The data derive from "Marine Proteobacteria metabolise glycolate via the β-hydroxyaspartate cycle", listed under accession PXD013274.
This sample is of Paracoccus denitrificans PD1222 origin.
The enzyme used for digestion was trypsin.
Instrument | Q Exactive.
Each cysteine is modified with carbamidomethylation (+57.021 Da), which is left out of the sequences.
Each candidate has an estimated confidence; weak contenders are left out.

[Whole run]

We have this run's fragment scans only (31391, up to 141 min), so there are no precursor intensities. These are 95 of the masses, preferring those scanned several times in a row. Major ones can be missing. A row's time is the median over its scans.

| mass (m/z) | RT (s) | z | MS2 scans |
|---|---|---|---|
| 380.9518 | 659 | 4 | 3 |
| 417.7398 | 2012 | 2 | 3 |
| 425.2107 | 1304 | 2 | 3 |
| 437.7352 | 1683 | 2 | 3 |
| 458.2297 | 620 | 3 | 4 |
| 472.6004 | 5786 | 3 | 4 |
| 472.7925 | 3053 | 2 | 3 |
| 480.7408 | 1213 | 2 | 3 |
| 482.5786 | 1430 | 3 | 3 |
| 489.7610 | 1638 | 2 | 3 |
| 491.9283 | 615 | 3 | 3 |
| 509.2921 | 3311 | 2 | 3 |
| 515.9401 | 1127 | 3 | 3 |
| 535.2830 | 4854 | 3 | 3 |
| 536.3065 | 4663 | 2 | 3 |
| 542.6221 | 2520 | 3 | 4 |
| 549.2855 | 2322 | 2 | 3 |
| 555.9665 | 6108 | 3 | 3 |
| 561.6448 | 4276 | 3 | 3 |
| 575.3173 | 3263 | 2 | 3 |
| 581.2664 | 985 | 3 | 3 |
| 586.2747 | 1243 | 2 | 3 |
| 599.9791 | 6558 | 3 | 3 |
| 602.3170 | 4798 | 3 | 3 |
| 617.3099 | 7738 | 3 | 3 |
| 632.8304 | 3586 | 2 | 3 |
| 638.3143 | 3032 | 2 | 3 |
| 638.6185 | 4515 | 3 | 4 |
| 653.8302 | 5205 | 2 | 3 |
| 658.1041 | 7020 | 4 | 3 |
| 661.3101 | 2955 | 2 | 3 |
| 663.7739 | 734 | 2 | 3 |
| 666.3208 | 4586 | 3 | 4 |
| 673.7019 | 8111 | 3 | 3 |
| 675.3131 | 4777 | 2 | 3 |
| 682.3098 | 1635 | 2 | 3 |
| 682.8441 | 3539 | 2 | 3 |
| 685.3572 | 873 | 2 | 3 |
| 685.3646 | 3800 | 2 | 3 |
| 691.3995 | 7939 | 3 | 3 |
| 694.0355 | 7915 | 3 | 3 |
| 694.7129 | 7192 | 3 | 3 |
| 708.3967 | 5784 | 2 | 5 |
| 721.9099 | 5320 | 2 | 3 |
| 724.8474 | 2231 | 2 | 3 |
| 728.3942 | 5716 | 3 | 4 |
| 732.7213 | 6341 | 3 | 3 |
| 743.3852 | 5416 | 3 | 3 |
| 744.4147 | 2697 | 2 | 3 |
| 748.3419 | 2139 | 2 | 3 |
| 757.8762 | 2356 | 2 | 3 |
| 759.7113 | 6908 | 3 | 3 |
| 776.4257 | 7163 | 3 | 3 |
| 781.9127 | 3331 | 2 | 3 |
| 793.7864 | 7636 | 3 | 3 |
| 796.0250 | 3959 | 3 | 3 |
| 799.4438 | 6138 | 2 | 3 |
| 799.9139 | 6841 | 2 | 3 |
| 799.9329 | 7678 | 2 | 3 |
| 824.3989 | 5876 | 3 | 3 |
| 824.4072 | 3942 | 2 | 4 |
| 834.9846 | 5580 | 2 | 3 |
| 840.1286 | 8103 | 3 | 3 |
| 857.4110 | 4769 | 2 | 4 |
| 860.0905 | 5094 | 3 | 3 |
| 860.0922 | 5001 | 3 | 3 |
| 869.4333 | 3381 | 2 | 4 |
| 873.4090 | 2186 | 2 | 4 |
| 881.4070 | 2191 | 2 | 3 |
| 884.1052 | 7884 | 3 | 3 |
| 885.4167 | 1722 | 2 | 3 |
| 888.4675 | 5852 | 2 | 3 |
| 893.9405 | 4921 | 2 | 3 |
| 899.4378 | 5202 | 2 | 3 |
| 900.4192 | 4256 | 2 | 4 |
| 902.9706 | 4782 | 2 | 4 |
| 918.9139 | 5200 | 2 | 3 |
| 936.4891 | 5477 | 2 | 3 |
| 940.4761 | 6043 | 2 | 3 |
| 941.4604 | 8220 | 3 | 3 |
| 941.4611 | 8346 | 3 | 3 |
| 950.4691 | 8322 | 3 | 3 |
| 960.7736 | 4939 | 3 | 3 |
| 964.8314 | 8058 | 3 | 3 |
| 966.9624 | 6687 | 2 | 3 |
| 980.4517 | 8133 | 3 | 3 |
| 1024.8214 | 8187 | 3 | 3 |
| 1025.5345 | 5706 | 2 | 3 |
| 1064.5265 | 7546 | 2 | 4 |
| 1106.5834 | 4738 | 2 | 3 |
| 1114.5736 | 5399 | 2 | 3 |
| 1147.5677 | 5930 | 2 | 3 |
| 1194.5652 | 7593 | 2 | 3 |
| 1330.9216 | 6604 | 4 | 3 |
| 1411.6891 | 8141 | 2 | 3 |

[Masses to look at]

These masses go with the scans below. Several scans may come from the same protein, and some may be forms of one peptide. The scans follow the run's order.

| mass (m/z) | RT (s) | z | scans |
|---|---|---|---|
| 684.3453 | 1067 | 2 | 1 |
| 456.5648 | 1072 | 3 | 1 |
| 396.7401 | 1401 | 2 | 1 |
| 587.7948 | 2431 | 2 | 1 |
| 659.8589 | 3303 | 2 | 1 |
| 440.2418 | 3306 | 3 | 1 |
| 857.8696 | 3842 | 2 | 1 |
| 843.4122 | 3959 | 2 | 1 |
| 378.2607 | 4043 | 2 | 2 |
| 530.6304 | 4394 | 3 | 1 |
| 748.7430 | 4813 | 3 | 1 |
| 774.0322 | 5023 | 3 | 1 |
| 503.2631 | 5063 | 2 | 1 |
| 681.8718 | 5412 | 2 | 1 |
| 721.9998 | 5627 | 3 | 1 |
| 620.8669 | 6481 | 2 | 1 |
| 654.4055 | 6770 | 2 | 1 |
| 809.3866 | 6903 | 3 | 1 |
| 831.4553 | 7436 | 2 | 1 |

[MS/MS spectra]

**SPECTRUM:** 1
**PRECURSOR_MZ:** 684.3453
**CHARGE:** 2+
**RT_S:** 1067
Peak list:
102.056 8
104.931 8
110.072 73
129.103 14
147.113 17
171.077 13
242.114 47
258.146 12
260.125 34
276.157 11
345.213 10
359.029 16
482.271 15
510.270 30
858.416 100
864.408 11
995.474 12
Proposed sequence: STAIHPGEAVEEK, confident, 99%
Protein: Uncharacterized protein (Pden_0910, A1B0H7)
Annotated peaks: 102.06: imm E, 110.07: imm H, 129.10: y(1)-18, 147.11: y(1), 171.08: b(2)-18, 242.11: b(3)-18, 258.15: y(2)-18, 260.13: b(3), 276.16: y(2), 482.27: a(5), 510.27: b(5), 858.42: y(8), 864.41: b(9), 995.47: y(9)

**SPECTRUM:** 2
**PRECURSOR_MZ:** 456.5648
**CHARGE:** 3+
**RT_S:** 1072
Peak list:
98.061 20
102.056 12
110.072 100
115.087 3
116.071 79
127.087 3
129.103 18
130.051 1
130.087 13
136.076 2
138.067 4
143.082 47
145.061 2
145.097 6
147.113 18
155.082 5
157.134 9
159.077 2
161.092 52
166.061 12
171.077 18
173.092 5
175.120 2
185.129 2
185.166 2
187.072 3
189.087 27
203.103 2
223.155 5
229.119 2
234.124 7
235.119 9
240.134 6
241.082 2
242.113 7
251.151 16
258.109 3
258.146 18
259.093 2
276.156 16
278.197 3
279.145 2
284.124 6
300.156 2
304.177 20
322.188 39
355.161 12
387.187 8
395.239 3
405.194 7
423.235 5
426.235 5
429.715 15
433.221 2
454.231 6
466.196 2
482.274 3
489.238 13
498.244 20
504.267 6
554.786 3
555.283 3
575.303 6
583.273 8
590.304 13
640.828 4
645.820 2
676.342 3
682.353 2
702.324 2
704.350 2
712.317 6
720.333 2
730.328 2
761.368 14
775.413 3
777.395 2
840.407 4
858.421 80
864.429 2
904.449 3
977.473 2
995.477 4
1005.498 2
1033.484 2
Same neutral mass as scan 1, in a different charge state and at about the same time. Shared peaks include scan 1's y(1), y(2), y(8) and y(9).
Proposed sequence: STAIHPGEAVEEK, confident, 99%
Protein: Uncharacterized protein (Pden_0910, A1B0H7)
Annotated peaks: 102.06: imm E, 110.07: imm H, 127.09: int. PG-28, 129.10: y(1)-18, 130.09: y(1)-17, 145.10: int. TA-28, 147.11: y(1), 155.08: int. PG, 157.13: int. AI-28, 159.08: int. GE-28, 161.09: a(2), 171.08: b(2)-18, 173.09: int. TA, 185.13: int. AI, 187.07: int. GE, 189.09: b(2), 203.10: y(3)^2, 223.16: int. IH-28, 229.12: int. VE, 235.12: int. HP, 241.08: int. EE-18, 242.11: b(3)-18, 251.15: int. IH, 258.11: int. GEA, 258.15: y(2)-18, 259.09: int. EE, 276.16: y(2), 284.12: int. PGE, 300.16: int. EAV, 322.19: int. AIH, 355.16: int. PGEA, 387.19: y(3)-18, 423.24: int. TAIH, 429.72: y(8)^2, 454.23: int. PGEAV, 489.24: y(9)-18^2, 498.24: y(9)^2, 504.27: y(4), 554.79: y(10)^2, 555.28: y(10)^2 isotope, 575.30: y(5), 583.27: int. PGEAVE, 590.30: y(11)^2, 640.83: y(12)^2, 704.35: y(6), 761.37: y(7), 840.41: y(8)-18, 858.42: y(8), 864.43: b(9), 977.47: y(9)-18, 995.48: y(9)

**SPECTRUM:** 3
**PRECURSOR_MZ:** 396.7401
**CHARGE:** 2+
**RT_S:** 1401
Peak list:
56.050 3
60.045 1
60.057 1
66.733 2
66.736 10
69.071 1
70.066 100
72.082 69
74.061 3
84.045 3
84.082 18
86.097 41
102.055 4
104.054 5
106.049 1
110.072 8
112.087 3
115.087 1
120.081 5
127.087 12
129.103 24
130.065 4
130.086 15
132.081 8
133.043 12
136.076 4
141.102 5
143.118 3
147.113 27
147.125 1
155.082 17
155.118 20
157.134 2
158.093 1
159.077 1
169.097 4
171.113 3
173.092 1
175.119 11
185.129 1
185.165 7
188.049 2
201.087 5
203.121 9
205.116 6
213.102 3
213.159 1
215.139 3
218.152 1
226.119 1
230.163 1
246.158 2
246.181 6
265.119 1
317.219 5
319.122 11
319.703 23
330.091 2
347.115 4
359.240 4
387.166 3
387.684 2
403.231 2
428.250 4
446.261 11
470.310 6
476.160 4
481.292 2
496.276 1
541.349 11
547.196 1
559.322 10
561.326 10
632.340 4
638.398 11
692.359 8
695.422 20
Proposed sequence: PGPAVRPV, probable, 95%
Protein: Transcriptional regulator, MarR family (Pden_3545, A1B7X1)
Annotated peaks: 70.07: imm P, 72.08: imm V, 112.09: imm R-17, 127.09: a(2), 141.10: int. PA-28, 143.12: int. AV-28, 155.08: b(2), 169.10: int. PA, 171.11: int. AV, 215.14: y(2), 226.12: int. GPA, 319.70: y(6)^2, 470.31: y(4), 541.35: y(5), 638.40: y(6), 695.42: y(7)

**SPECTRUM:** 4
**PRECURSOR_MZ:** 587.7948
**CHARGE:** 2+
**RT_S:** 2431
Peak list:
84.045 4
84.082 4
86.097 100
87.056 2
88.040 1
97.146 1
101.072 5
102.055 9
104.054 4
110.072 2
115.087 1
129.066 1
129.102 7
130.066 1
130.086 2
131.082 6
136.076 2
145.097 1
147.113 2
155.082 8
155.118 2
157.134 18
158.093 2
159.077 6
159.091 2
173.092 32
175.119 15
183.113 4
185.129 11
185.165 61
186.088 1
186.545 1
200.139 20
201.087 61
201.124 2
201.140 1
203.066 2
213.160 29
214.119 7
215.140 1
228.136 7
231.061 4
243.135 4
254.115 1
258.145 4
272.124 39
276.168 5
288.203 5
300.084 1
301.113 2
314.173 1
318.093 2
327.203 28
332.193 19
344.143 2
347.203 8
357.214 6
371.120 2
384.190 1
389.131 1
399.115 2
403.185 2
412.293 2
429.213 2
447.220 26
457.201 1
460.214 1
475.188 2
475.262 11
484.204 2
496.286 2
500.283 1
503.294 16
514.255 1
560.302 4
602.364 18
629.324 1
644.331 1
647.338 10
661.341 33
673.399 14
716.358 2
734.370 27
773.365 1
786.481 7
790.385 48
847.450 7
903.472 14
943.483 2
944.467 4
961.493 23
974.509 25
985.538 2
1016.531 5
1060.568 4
Proposed sequence: AEAIEWQATR, confident, 99%
Protein: Uncharacterized protein (Pden_0910, A1B0H7)
Annotated peaks: 84.05: imm E-18, 86.10: imm L/I, 101.07: imm Q, 102.06: imm E, 157.13: int. AI-28, 158.09: y(1)-17, 159.09: imm W, 173.09: a(2), 175.12: y(1), 185.13: int. AI, 201.09: b(2), 215.14: int. IE-28, 243.14: int. IE, 254.12: b(3)-18, 272.12: b(3), 276.17: y(2), 314.17: int. EAI, 347.20: y(3), 429.21: int. IEW, 475.26: y(4), 514.26: b(5), 661.34: y(5), 773.37: y(6)-17, 790.39: y(6), 903.47: y(7), 974.51: y(8)
Probable co-eluting peptide: ASDDLAVGGTLR [z=2] - 159.08: b(2), 288.20: y(2), 389.13: b(4), 503.29: y(5), 602.36: y(6), 673.40: y(7), 786.48: y(8), 1016.53: y(10)

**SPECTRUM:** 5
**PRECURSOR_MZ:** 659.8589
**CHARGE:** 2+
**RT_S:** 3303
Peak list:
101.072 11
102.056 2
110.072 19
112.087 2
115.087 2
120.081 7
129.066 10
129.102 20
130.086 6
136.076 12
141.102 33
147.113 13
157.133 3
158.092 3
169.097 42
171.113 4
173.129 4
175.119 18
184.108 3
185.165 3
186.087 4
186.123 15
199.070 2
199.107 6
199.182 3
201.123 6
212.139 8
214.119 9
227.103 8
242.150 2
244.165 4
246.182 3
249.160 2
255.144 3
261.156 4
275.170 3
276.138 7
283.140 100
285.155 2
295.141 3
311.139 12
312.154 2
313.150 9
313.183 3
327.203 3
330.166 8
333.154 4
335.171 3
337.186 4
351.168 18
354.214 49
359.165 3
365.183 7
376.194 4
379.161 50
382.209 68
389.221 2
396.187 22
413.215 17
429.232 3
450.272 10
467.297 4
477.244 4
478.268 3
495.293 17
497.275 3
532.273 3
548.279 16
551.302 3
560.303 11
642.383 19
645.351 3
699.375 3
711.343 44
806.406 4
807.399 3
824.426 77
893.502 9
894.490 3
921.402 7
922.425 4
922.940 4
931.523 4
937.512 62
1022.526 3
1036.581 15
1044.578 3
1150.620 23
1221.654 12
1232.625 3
Proposed sequence: PANVILYATSNR, confident, 99%
Protein: Uncharacterized protein (Pden_0910, A1B0H7)
Annotated peaks: 112.09: imm R-17, 136.08: imm Y, 141.10: a(2), 158.09: y(1)-17, 169.10: b(2), 175.12: y(1), 186.09: int. AN, 186.12: int. NV-28, 214.12: int. NV, 255.14: a(3), 283.14: b(3), 285.16: int. ANV, 327.20: int. NVI, 354.21: a(4), 359.17: y(3)-17, 365.18: b(4)-17, 376.19: y(3), 382.21: b(4), 467.30: a(5), 477.24: y(4), 478.27: b(5)-17, 495.29: b(5), 548.28: y(5), 711.34: y(6), 807.40: y(7)-17, 824.43: y(7), 937.51: y(8), 1036.58: y(9), 1150.62: y(10), 1221.65: y(11)

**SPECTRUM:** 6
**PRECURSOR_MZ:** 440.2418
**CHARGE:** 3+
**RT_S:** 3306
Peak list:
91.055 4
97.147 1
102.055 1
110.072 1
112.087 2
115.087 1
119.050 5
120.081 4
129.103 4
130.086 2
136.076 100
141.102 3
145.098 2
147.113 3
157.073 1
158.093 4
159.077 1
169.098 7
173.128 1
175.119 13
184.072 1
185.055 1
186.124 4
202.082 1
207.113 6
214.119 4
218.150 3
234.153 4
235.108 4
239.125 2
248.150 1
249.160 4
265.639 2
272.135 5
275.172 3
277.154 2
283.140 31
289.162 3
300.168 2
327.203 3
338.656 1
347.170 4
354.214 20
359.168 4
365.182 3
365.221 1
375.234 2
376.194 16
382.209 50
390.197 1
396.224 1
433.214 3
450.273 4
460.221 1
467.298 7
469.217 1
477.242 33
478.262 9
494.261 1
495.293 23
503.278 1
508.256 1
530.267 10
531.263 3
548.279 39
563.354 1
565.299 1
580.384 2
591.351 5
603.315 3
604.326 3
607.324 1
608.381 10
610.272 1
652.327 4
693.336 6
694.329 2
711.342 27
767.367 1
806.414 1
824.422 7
Same neutral mass as scan 5, at another charge and at about the same time. Recurring here: scan 5's b(4), b(5), y(1), y(3), y(4), y(5), y(6) and y(7).
Proposed sequence: PANVILYATSNR, confident, 99%
Protein: Uncharacterized protein (Pden_0910, A1B0H7)
Annotated peaks: 112.09: imm R-17, 136.08: imm Y, 141.10: a(2), 158.09: y(1)-17, 169.10: b(2), 175.12: y(1), 184.07: int. SN-18, 186.12: int. NV-28, 202.08: int. SN, 207.11: int. YA-28, 214.12: int. NV, 235.11: int. YA, 239.13: y(4)^2, 249.16: int. LY-28, 265.64: y(5)-18^2, 272.14: y(2)-17, 277.15: int. LY, 283.14: b(3), 289.16: y(2), 327.20: int. NVI, 347.17: y(6)-18^2, 354.21: a(4), 359.17: y(3)-17, 365.18: b(4)-17, 376.19: y(3), 382.21: b(4), 467.30: a(5), 477.24: y(4), 478.26: b(5)-17, 495.29: b(5), 530.27: y(5)-18, 548.28: y(5), 580.38: a(6), 591.35: b(6)-17, 608.38: b(6), 693.34: y(6)-18, 711.34: y(6), 806.41: y(7)-18, 824.42: y(7)

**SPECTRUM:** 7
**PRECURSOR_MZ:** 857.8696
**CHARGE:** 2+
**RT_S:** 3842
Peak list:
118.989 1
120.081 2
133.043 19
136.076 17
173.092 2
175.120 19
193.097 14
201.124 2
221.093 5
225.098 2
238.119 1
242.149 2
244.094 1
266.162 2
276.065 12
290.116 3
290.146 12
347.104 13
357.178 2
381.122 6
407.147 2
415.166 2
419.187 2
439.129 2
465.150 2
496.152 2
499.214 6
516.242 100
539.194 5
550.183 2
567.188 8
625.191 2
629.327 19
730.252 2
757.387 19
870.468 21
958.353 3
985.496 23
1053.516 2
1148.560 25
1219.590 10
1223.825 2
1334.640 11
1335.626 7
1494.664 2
Proposed sequence: GYCDAYDLQIPEDR, confident, 99%
Protein: Uncharacterized protein (Pden_0910, A1B0H7)
Annotated peaks: 133.04: imm C(cam), 136.08: imm Y, 175.12: y(1), 193.10: a(2), 221.09: b(2), 242.15: int. LQ, 276.07: int. CD, 290.15: y(2), 347.10: int. CDA, 357.18: int. DLQ, 381.12: b(3), 419.19: y(3), 439.13: int. YCD, 496.15: b(4), 499.21: y(4)-17, 516.24: y(4), 539.19: a(5), 567.19: b(5), 629.33: y(5), 730.25: b(6), 757.39: y(6), 870.47: y(7), 958.35: b(8), 985.50: y(8), 1148.56: y(9), 1219.59: y(10), 1334.64: y(11), 1494.66: y(12)

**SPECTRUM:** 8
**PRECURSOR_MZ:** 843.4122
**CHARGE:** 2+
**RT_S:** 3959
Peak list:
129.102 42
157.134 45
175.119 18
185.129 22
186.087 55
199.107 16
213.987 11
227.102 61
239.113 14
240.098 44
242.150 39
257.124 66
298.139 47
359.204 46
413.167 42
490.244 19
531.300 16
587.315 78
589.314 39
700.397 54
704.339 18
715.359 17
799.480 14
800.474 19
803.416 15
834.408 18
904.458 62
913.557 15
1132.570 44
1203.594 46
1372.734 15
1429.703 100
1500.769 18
Proposed sequence: QGAPEADITVDVMPSR, confident, 99%
Protein: Transcriptional regulator, LysR family (Pden_4248, A1B9W8)
Annotated peaks: 175.12: y(1), 186.09: b(2), 199.11: int. PE-28, 227.10: int. PE, 239.11: b(3)-18, 240.10: b(3)-17, 257.12: b(3), 298.14: int. APE, 359.20: y(3), 413.17: int. PEAD, 490.24: y(4), 589.31: y(5), 704.34: y(6), 715.36: y(13)^2, 803.42: y(7), 834.41: parent-18^2, 904.46: y(8), 1132.57: y(10), 1203.59: y(11), 1429.70: y(13)

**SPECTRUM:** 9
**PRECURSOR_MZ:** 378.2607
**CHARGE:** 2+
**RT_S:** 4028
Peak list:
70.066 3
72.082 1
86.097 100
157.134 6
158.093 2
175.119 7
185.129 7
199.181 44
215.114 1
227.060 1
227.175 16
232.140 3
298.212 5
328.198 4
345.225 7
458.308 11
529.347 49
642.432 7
Proposed sequence: LLAILGR, possible, 45%; alternatively LLALLGR, possible, 45%
The sequence fits with Ile and with Leu.
Protein: Uncharacterized protein (Pden_0910, A1B0H7)
Annotated peaks (first sequence): 86.10: imm L/I, 157.13: int. LA-28, 158.09: y(1)-17, 175.12: y(1), 185.13: int. LA, 199.18: a(2), 215.11: y(2)-17, 227.18: b(2), 232.14: y(2), 298.21: b(3), 328.20: y(3)-17, 345.23: y(3), 458.31: y(4), 529.35: y(5), 642.43: y(6)

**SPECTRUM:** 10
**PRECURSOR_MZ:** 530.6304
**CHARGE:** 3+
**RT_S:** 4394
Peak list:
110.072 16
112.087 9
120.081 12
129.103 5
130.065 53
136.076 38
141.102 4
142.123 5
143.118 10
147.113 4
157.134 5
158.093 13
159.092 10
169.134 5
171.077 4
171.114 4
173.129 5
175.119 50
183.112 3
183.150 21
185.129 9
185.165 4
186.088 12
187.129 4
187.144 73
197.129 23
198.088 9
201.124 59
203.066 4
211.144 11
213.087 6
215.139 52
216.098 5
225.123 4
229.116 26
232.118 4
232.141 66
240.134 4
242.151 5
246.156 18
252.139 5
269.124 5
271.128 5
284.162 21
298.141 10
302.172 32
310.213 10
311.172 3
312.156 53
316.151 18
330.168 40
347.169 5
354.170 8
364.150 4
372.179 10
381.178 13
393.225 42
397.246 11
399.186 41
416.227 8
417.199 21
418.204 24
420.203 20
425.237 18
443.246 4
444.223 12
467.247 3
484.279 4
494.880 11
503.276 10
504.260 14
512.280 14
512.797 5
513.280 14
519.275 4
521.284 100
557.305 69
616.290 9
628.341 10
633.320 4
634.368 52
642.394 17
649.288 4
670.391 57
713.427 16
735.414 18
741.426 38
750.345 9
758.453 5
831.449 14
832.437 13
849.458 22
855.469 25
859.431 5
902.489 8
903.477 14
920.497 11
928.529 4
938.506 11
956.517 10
Proposed sequence: ARDTLLANTLQFAR, confident, 99%
Protein: Uncharacterized protein (Pden_0910, A1B0H7)
Annotated peaks: 112.09: imm R-17, 120.08: imm F, 158.09: y(1)-17, 175.12: y(1), 246.16: y(2), 312.16: int. DTL-18, 330.17: int. DTL, 347.17: int. QFA, 393.23: y(3), 416.23: y(7)-18^2, 425.24: y(7)^2, 444.22: b(4), 503.28: y(4)-18, 504.26: y(4)-17, 521.28: y(4), 557.31: b(5), 634.37: y(5), 642.39: a(6), 670.39: b(6), 713.43: a(7), 735.41: y(6), 741.43: b(7), 831.45: y(7)-18, 832.44: y(7)-17, 849.46: y(7), 855.47: b(8), 902.49: y(8)-18, 903.48: y(8)-17, 920.50: y(8), 938.51: b(9)-18, 956.52: b(9)

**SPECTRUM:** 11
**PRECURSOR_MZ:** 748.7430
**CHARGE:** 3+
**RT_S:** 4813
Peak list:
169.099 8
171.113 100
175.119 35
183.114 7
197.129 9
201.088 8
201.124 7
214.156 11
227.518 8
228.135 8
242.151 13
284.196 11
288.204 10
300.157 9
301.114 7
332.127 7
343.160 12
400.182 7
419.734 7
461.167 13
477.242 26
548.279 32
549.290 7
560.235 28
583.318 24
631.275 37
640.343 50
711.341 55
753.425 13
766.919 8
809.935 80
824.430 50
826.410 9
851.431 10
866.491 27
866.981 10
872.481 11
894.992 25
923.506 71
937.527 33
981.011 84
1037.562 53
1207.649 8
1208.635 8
Relative to scan 6, the neutral mass is about 925.50 Da heavier. Shared peaks include that scan's y(1), y(4), y(5), y(6) and y(7). Shifted by that mass: that scan's b(3) to 1208.64 (b(13) here).
Proposed sequence: AVLDGGISGRPANVILYATSNR, confident, 99%
Protein: Uncharacterized protein (Pden_0910, A1B0H7)
Annotated peaks: 169.10: int. PA, 171.11: b(2), 175.12: y(1), 183.11: int. IS-18, 201.12: int. IS, 228.14: int. GGI, 284.20: b(3), 343.16: int. LDGG, 477.24: y(4), 548.28: y(5), 711.34: y(6), 809.94: y(15)^2, 824.43: y(7), 866.49: y(16)^2, 894.99: y(17)^2, 923.51: y(18)^2, 937.53: y(8), 981.01: y(19)^2, 1037.56: y(20)^2, 1208.64: b(13)

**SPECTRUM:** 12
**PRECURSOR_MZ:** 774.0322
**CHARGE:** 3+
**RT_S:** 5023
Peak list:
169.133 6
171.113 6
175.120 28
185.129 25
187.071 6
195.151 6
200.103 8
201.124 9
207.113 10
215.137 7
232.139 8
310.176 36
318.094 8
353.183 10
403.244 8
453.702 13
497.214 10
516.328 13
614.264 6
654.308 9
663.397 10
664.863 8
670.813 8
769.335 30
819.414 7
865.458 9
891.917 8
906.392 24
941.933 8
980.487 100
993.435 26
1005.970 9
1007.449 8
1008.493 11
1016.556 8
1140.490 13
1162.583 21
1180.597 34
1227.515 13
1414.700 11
Proposed sequence: RFVLFSDDLSFSHDDTQYK, confident, 99%
Protein: Uncharacterized protein (Pden_0910, A1B0H7)
Annotated peaks: 201.12: int. LS, 310.18: y(2), 318.09: int. SDD, 403.24: b(3), 453.70: y(7)^2, 497.21: y(8)^2, 516.33: b(4), 614.26: y(10)^2, 654.31: y(5), 663.40: b(5), 670.81: y(11)^2, 769.34: y(6), 865.46: b(7), 906.39: y(7), 941.93: b(16)^2, 980.49: b(8), 993.44: y(8), 1005.97: b(17)^2, 1140.49: y(9), 1162.58: b(10)-18, 1180.60: b(10), 1227.52: y(10), 1414.70: b(12)

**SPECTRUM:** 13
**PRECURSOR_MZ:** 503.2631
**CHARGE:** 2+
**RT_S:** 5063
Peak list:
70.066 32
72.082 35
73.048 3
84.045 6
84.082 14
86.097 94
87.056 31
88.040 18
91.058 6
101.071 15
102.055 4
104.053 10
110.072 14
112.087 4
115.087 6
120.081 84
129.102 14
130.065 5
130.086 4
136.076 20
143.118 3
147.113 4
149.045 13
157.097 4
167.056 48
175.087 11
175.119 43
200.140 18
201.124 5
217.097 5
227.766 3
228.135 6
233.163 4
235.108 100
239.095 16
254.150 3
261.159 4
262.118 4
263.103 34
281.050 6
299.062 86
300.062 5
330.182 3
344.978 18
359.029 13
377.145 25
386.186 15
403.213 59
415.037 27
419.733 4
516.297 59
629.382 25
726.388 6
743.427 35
Proposed sequence: DFNILPMR, confident, 99%
Protein: Transcriptional regulator, LysR family (Pden_4248, A1B9W8)
Annotated peaks: 70.07: imm P, 86.10: imm L/I, 87.06: imm N, 88.04: a(1), 104.05: imm M, 112.09: imm R-17, 120.08: imm F, 175.12: y(1), 200.14: int. NI-28, 228.14: int. NI, 235.11: a(2), 262.12: int. FN, 263.10: b(2), 377.15: b(3), 386.19: y(3)-17, 403.21: y(3), 516.30: y(4), 629.38: y(5), 743.43: y(6)

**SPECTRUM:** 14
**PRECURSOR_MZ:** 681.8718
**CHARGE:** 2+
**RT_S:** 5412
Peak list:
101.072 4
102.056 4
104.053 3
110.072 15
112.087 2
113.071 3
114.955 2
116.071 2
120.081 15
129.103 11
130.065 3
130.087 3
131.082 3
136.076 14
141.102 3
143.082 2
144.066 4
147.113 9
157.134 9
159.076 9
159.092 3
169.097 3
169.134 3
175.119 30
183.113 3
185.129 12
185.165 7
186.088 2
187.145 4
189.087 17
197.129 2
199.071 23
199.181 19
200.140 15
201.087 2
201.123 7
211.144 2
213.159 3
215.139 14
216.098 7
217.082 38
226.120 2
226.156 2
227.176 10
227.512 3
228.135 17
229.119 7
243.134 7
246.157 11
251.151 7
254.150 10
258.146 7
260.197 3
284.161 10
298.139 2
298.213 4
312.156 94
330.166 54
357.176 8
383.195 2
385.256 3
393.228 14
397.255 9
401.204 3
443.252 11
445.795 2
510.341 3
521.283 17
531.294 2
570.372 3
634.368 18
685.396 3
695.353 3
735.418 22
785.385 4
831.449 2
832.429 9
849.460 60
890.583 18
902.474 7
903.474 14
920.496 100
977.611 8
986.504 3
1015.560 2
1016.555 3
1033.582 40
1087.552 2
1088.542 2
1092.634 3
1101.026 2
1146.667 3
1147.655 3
Compared with scan 10, this peptide measures about 227.14 Da lighter. The peaks in common include scan 10's y(1), y(2), y(3), y(4), y(5), y(6), y(7) and y(8). Moved by the same mass: that scan's b(4) to 217.08 (b(2) here), b(5) to 330.17 (b(3) here), b(6) to 443.25 (b(4) here).
Proposed sequence: DTLLANTLQFAR, confident, 99%
Protein: Uncharacterized protein (Pden_0910, A1B0H7)
Annotated peaks: 101.07: imm Q, 112.09: imm R-17, 120.08: imm F, 157.13: int. LA-28, 175.12: y(1), 185.13: int. LA, 186.09: int. AN, 187.15: int. TL-28, 189.09: a(2), 197.13: int. TL-18, 199.07: b(2)-18, 199.18: int. LL-28, 215.14: int. TL, 216.10: int. NT, 217.08: b(2), 227.18: int. LL, 246.16: y(2), 298.21: int. LLA, 312.16: b(3)-18, 330.17: b(3), 393.23: y(3), 443.25: b(4), 521.28: y(4), 634.37: y(5), 735.42: y(6), 831.45: y(7)-18, 832.43: y(7)-17, 849.46: y(7), 903.47: y(8)-17, 920.50: y(8), 1016.56: y(9)-17, 1033.58: y(9), 1146.67: y(10)

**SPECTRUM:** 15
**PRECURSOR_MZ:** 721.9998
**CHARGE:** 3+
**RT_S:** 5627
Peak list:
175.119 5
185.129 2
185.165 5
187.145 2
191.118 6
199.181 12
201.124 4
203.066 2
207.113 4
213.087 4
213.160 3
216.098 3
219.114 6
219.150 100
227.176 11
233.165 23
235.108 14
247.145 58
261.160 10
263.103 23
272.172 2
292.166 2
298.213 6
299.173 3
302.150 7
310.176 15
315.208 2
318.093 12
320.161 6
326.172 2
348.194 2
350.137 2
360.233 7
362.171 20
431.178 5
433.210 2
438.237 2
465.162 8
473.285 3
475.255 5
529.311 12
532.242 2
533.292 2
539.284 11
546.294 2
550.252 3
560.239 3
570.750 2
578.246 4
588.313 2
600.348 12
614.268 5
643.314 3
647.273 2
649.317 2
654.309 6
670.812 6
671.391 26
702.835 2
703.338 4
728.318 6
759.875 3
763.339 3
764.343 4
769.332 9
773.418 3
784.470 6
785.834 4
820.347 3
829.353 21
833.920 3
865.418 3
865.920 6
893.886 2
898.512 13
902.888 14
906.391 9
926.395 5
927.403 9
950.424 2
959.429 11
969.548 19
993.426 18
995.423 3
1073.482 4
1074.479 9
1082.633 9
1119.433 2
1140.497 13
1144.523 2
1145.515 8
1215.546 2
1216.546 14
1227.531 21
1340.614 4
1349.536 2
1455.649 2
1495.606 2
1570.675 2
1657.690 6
Against scan 12, the neutral mass is about 156.10 Da lighter. Recurring here: that scan's y(5), y(6), y(7), y(8), y(9), y(10), y(10)^2 and y(11)^2. Shifted by that mass: scan 12's b(3) to 247.15 (b(2) here), b(4) to 360.23 (b(3) here).
Proposed sequence: FVLFSDDLSFSHDDTQYK, confident, 99%
Protein: Uncharacterized protein (Pden_0910, A1B0H7)
Annotated peaks: 185.17: int. VL-28, 201.12: int. LS, 203.07: int. SD, 207.11: int. FS-28, 213.16: int. VL, 219.15: a(2), 233.17: int. LF-28, 235.11: int. FS, 247.15: b(2), 261.16: int. LF, 292.17: y(2)-18, 310.18: y(2), 318.09: int. SDD, 348.19: int. LFS, 350.14: int. FSD, 360.23: b(3), 431.18: int. SDDL, 438.24: y(3), 465.16: int. FSDD, 539.28: y(4), 570.75: y(9)^2, 614.27: y(10)^2, 654.31: y(5), 670.81: y(11)^2, 728.32: y(12)^2, 769.33: y(6), 785.83: y(13)^2, 820.35: y(14)-18^2, 829.35: y(14)^2, 893.89: y(15)-18^2, 902.89: y(15)^2, 906.39: y(7), 950.42: y(16)-18^2, 959.43: y(16)^2, 993.43: y(8), 1140.50: y(9), 1227.53: y(10), 1340.61: y(11), 1455.65: y(12), 1570.68: y(13), 1657.69: y(14)

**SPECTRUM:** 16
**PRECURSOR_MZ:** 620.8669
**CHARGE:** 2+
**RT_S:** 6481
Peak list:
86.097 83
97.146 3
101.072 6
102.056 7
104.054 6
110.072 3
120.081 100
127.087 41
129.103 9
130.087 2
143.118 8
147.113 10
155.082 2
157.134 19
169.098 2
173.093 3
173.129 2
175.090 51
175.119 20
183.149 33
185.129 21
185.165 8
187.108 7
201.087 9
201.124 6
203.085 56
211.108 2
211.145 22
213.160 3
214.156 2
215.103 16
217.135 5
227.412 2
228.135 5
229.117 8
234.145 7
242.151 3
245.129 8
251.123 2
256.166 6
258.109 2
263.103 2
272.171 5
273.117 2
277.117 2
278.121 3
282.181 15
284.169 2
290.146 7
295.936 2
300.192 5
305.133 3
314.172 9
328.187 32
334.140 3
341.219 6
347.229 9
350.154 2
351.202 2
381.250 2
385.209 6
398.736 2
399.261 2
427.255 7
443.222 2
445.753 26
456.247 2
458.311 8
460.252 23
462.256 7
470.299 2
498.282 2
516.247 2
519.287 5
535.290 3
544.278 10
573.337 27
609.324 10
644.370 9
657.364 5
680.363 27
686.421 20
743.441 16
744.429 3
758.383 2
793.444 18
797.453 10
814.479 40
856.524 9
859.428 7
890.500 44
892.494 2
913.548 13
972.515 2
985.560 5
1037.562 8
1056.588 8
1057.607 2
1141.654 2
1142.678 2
Proposed sequence: VDLVQLIGIDR, confident, 99%
Protein: Uncharacterized protein (Pden_0910, A1B0H7)
Annotated peaks: 86.10: imm L/I, 101.07: imm Q, 175.12: y(1), 187.11: a(2), 215.10: b(2), 273.12: y(2)-17, 290.15: y(2), 300.19: a(3), 328.19: b(3), 341.22: int. LVQ, 398.74: y(7)-18^2, 399.26: a(4), 427.26: b(4), 443.22: y(4)-17, 456.25: int. DLVQ, 460.25: y(4), 573.34: y(5), 686.42: y(6), 797.45: y(7)-17, 814.48: y(7), 913.55: y(8), 1141.65: y(10)
Probable co-eluting peptide: AMFPLAFDLSK [z=2] - 147.11: y(1), 203.09: b(2), 234.15: y(2), 347.23: y(3), 350.15: b(3), 462.26: y(4), 609.32: y(5), 680.36: y(6), 793.44: y(7), 890.50: y(8), 1037.56: y(9)

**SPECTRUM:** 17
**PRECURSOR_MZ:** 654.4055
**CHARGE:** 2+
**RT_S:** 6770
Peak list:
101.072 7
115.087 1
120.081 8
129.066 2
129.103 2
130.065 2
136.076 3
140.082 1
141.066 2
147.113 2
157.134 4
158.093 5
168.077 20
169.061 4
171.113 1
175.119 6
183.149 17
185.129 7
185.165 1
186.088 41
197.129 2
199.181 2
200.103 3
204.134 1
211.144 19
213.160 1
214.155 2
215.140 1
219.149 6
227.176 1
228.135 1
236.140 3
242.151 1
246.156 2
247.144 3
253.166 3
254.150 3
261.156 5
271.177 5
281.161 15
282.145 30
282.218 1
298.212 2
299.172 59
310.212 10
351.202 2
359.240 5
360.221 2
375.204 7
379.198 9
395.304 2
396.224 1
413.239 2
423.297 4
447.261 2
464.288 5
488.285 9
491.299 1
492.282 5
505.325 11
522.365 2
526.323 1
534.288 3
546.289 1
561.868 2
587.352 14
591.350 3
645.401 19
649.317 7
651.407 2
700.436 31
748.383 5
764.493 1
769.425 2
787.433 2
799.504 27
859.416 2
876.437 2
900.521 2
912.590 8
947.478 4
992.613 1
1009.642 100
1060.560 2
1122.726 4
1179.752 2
Proposed sequence: QGLPLVLVEIAR, confident, 99%
Protein: Uncharacterized protein (Pden_0910, A1B0H7)
Annotated peaks: 101.07: a(1), 157.13: int. IA-28, 158.09: a(2), 168.08: b(2)-18, 169.06: b(2)-17, 171.11: int. GL, 175.12: y(1), 183.15: int. LP-28, 185.13: int. IA, 185.17: int. LV-28, 186.09: b(2), 211.14: int. LP, 213.16: int. LV, 246.16: y(2), 271.18: a(3), 281.16: b(3)-18, 282.15: b(3)-17, 299.17: b(3), 310.21: int. PLV, 359.24: y(3), 379.20: b(4)-17, 396.22: b(4), 413.24: int. VEIA, 423.30: int. LPLV, 488.29: y(4), 491.30: b(5)-18, 492.28: b(5)-17, 505.33: y(9)^2, 522.37: int. PLVLV, 561.87: y(10)^2, 587.35: y(5), 591.35: b(6)-17, 645.40: parent-18^2, 651.41: int. PLVLVE, 700.44: y(6), 799.50: y(7), 912.59: y(8), 992.61: y(9)-17, 1009.64: y(9), 1122.73: y(10), 1179.75: y(11)

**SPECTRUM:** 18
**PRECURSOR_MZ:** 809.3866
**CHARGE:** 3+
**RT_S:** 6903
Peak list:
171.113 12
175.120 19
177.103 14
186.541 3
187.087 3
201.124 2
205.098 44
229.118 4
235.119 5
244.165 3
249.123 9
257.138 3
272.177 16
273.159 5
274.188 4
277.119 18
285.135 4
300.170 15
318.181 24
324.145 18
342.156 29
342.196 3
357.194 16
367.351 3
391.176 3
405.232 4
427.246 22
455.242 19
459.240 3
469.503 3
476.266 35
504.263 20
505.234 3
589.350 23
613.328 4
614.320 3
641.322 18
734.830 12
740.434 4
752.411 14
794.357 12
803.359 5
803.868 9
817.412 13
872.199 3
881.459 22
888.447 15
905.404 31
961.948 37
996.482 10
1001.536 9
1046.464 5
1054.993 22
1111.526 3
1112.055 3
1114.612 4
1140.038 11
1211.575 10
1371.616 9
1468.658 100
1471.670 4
Proposed sequence: FGLWLGFHPCSQDEYLAMVR, confident, 99%
Protein: Uncharacterized protein (Pden_0910, A1B0H7)
Annotated peaks: 171.11: int. GL, 175.12: y(1), 177.10: a(2), 187.09: b(2)-18, 205.10: b(2), 235.12: int. HP, 257.14: int. FH-28, 274.19: y(2), 285.14: int. FH, 300.17: b(3)-18, 318.18: b(3), 342.16: int. GFH, 357.19: int. GLW, 405.23: y(3), 455.24: int. LGFH, 459.24: y(4)-17, 476.27: y(4), 504.26: b(4), 589.35: y(5), 734.83: y(12)^2, 752.41: y(6), 794.36: y(13)-18^2, 803.36: y(13)^2, 803.87: y(13)^2 isotope, 881.46: y(7), 905.40: y(15)^2, 961.95: y(16)^2, 996.48: y(8), 1046.46: y(17)-17^2, 1054.99: y(17)^2, 1111.53: y(18)^2, 1140.04: y(19)^2, 1211.58: y(10), 1371.62: y(11), 1468.66: y(12)

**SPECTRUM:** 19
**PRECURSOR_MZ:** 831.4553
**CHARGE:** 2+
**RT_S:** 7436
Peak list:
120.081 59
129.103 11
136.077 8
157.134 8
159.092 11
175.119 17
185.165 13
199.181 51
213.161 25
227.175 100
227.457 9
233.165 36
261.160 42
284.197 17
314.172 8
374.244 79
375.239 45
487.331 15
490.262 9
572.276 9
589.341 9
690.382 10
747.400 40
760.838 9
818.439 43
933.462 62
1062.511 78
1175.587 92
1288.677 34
Proposed sequence: LLFLLEDAGSLDSLR, confident, 99%
Protein: Transcriptional regulator, MarR family (Pden_3545, A1B7X1)
Annotated peaks: 120.08: imm F, 175.12: y(1), 199.18: a(2), 227.18: b(2), 233.17: int. LF-28, 261.16: int. LF, 374.24: b(3), 375.24: y(3), 487.33: b(4), 490.26: y(4), 690.38: y(6), 747.40: y(7), 818.44: y(8), 933.46: y(9), 1062.51: y(10), 1175.59: y(11), 1288.68: y(12)

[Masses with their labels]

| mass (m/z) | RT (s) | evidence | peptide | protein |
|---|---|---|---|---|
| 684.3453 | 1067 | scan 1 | STAIHPGEAVEEK | Uncharacterized protein (A1B0H7) |
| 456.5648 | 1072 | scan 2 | STAIHPGEAVEEK | Uncharacterized protein (A1B0H7) |
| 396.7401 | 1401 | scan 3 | PGPAVRPV | Transcriptional regulator, MarR family (A1B7X1) |
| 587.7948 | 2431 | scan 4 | AEAIEWQATR | Uncharacterized protein (A1B0H7) |
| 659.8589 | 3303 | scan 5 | PANVILYATSNR | Uncharacterized protein (A1B0H7) |
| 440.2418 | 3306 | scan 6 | PANVILYATSNR | Uncharacterized protein (A1B0H7) |
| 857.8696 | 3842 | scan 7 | GYCDAYDLQIPEDR | Uncharacterized protein (A1B0H7) |
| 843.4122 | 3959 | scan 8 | QGAPEADITVDVMPSR | Transcriptional regulator, LysR family (A1B9W8) |
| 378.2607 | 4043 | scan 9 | LLAILGR (I or L uncertain) | Uncharacterized protein (A1B0H7) |
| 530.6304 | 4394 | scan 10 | ARDTLLANTLQFAR | Uncharacterized protein (A1B0H7) |
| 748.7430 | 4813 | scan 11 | AVLDGGISGRPANVILYATSNR | Uncharacterized protein (A1B0H7) |
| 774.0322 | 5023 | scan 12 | RFVLFSDDLSFSHDDTQYK | Uncharacterized protein (A1B0H7) |
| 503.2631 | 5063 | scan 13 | DFNILPMR | Transcriptional regulator, LysR family (A1B9W8) |
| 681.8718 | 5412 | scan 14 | DTLLANTLQFAR | Uncharacterized protein (A1B0H7) |
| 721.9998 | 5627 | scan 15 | FVLFSDDLSFSHDDTQYK | Uncharacterized protein (A1B0H7) |
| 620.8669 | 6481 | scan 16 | VDLVQLIGIDR | Uncharacterized protein (A1B0H7) |
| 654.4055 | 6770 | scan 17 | QGLPLVLVEIAR | Uncharacterized protein (A1B0H7) |
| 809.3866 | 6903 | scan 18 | FGLWLGFHPCSQDEYLAMVR | Uncharacterized protein (A1B0H7) |
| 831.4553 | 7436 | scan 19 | LLFLLEDAGSLDSLR | Transcriptional regulator, MarR family (A1B7X1) |

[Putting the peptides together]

- Scans 1, 2, 4, 5, 6, 7, 9, 10, 11, 12, 14, 15, 16, 17 and 18: 13 peptides of Uncharacterized protein (Pden_0910, A1B0H7). These scans cover residues 50-74, 105-116, 125-131, 136-154, 158-179, 193-205, 212-245 and 248-257 of its 280 residues.
- Scans 3 and 19: 2 peptides of Transcriptional regulator, MarR family (Pden_3545, A1B7X1). These scans cover residues 39-53 and 156-163 of its 163 residues.
- Scans 8 and 13: 2 peptides of Transcriptional regulator, LysR family (Pden_4248, A1B9W8). These scans cover residues 124-139 and 165-172 of its 317 residues.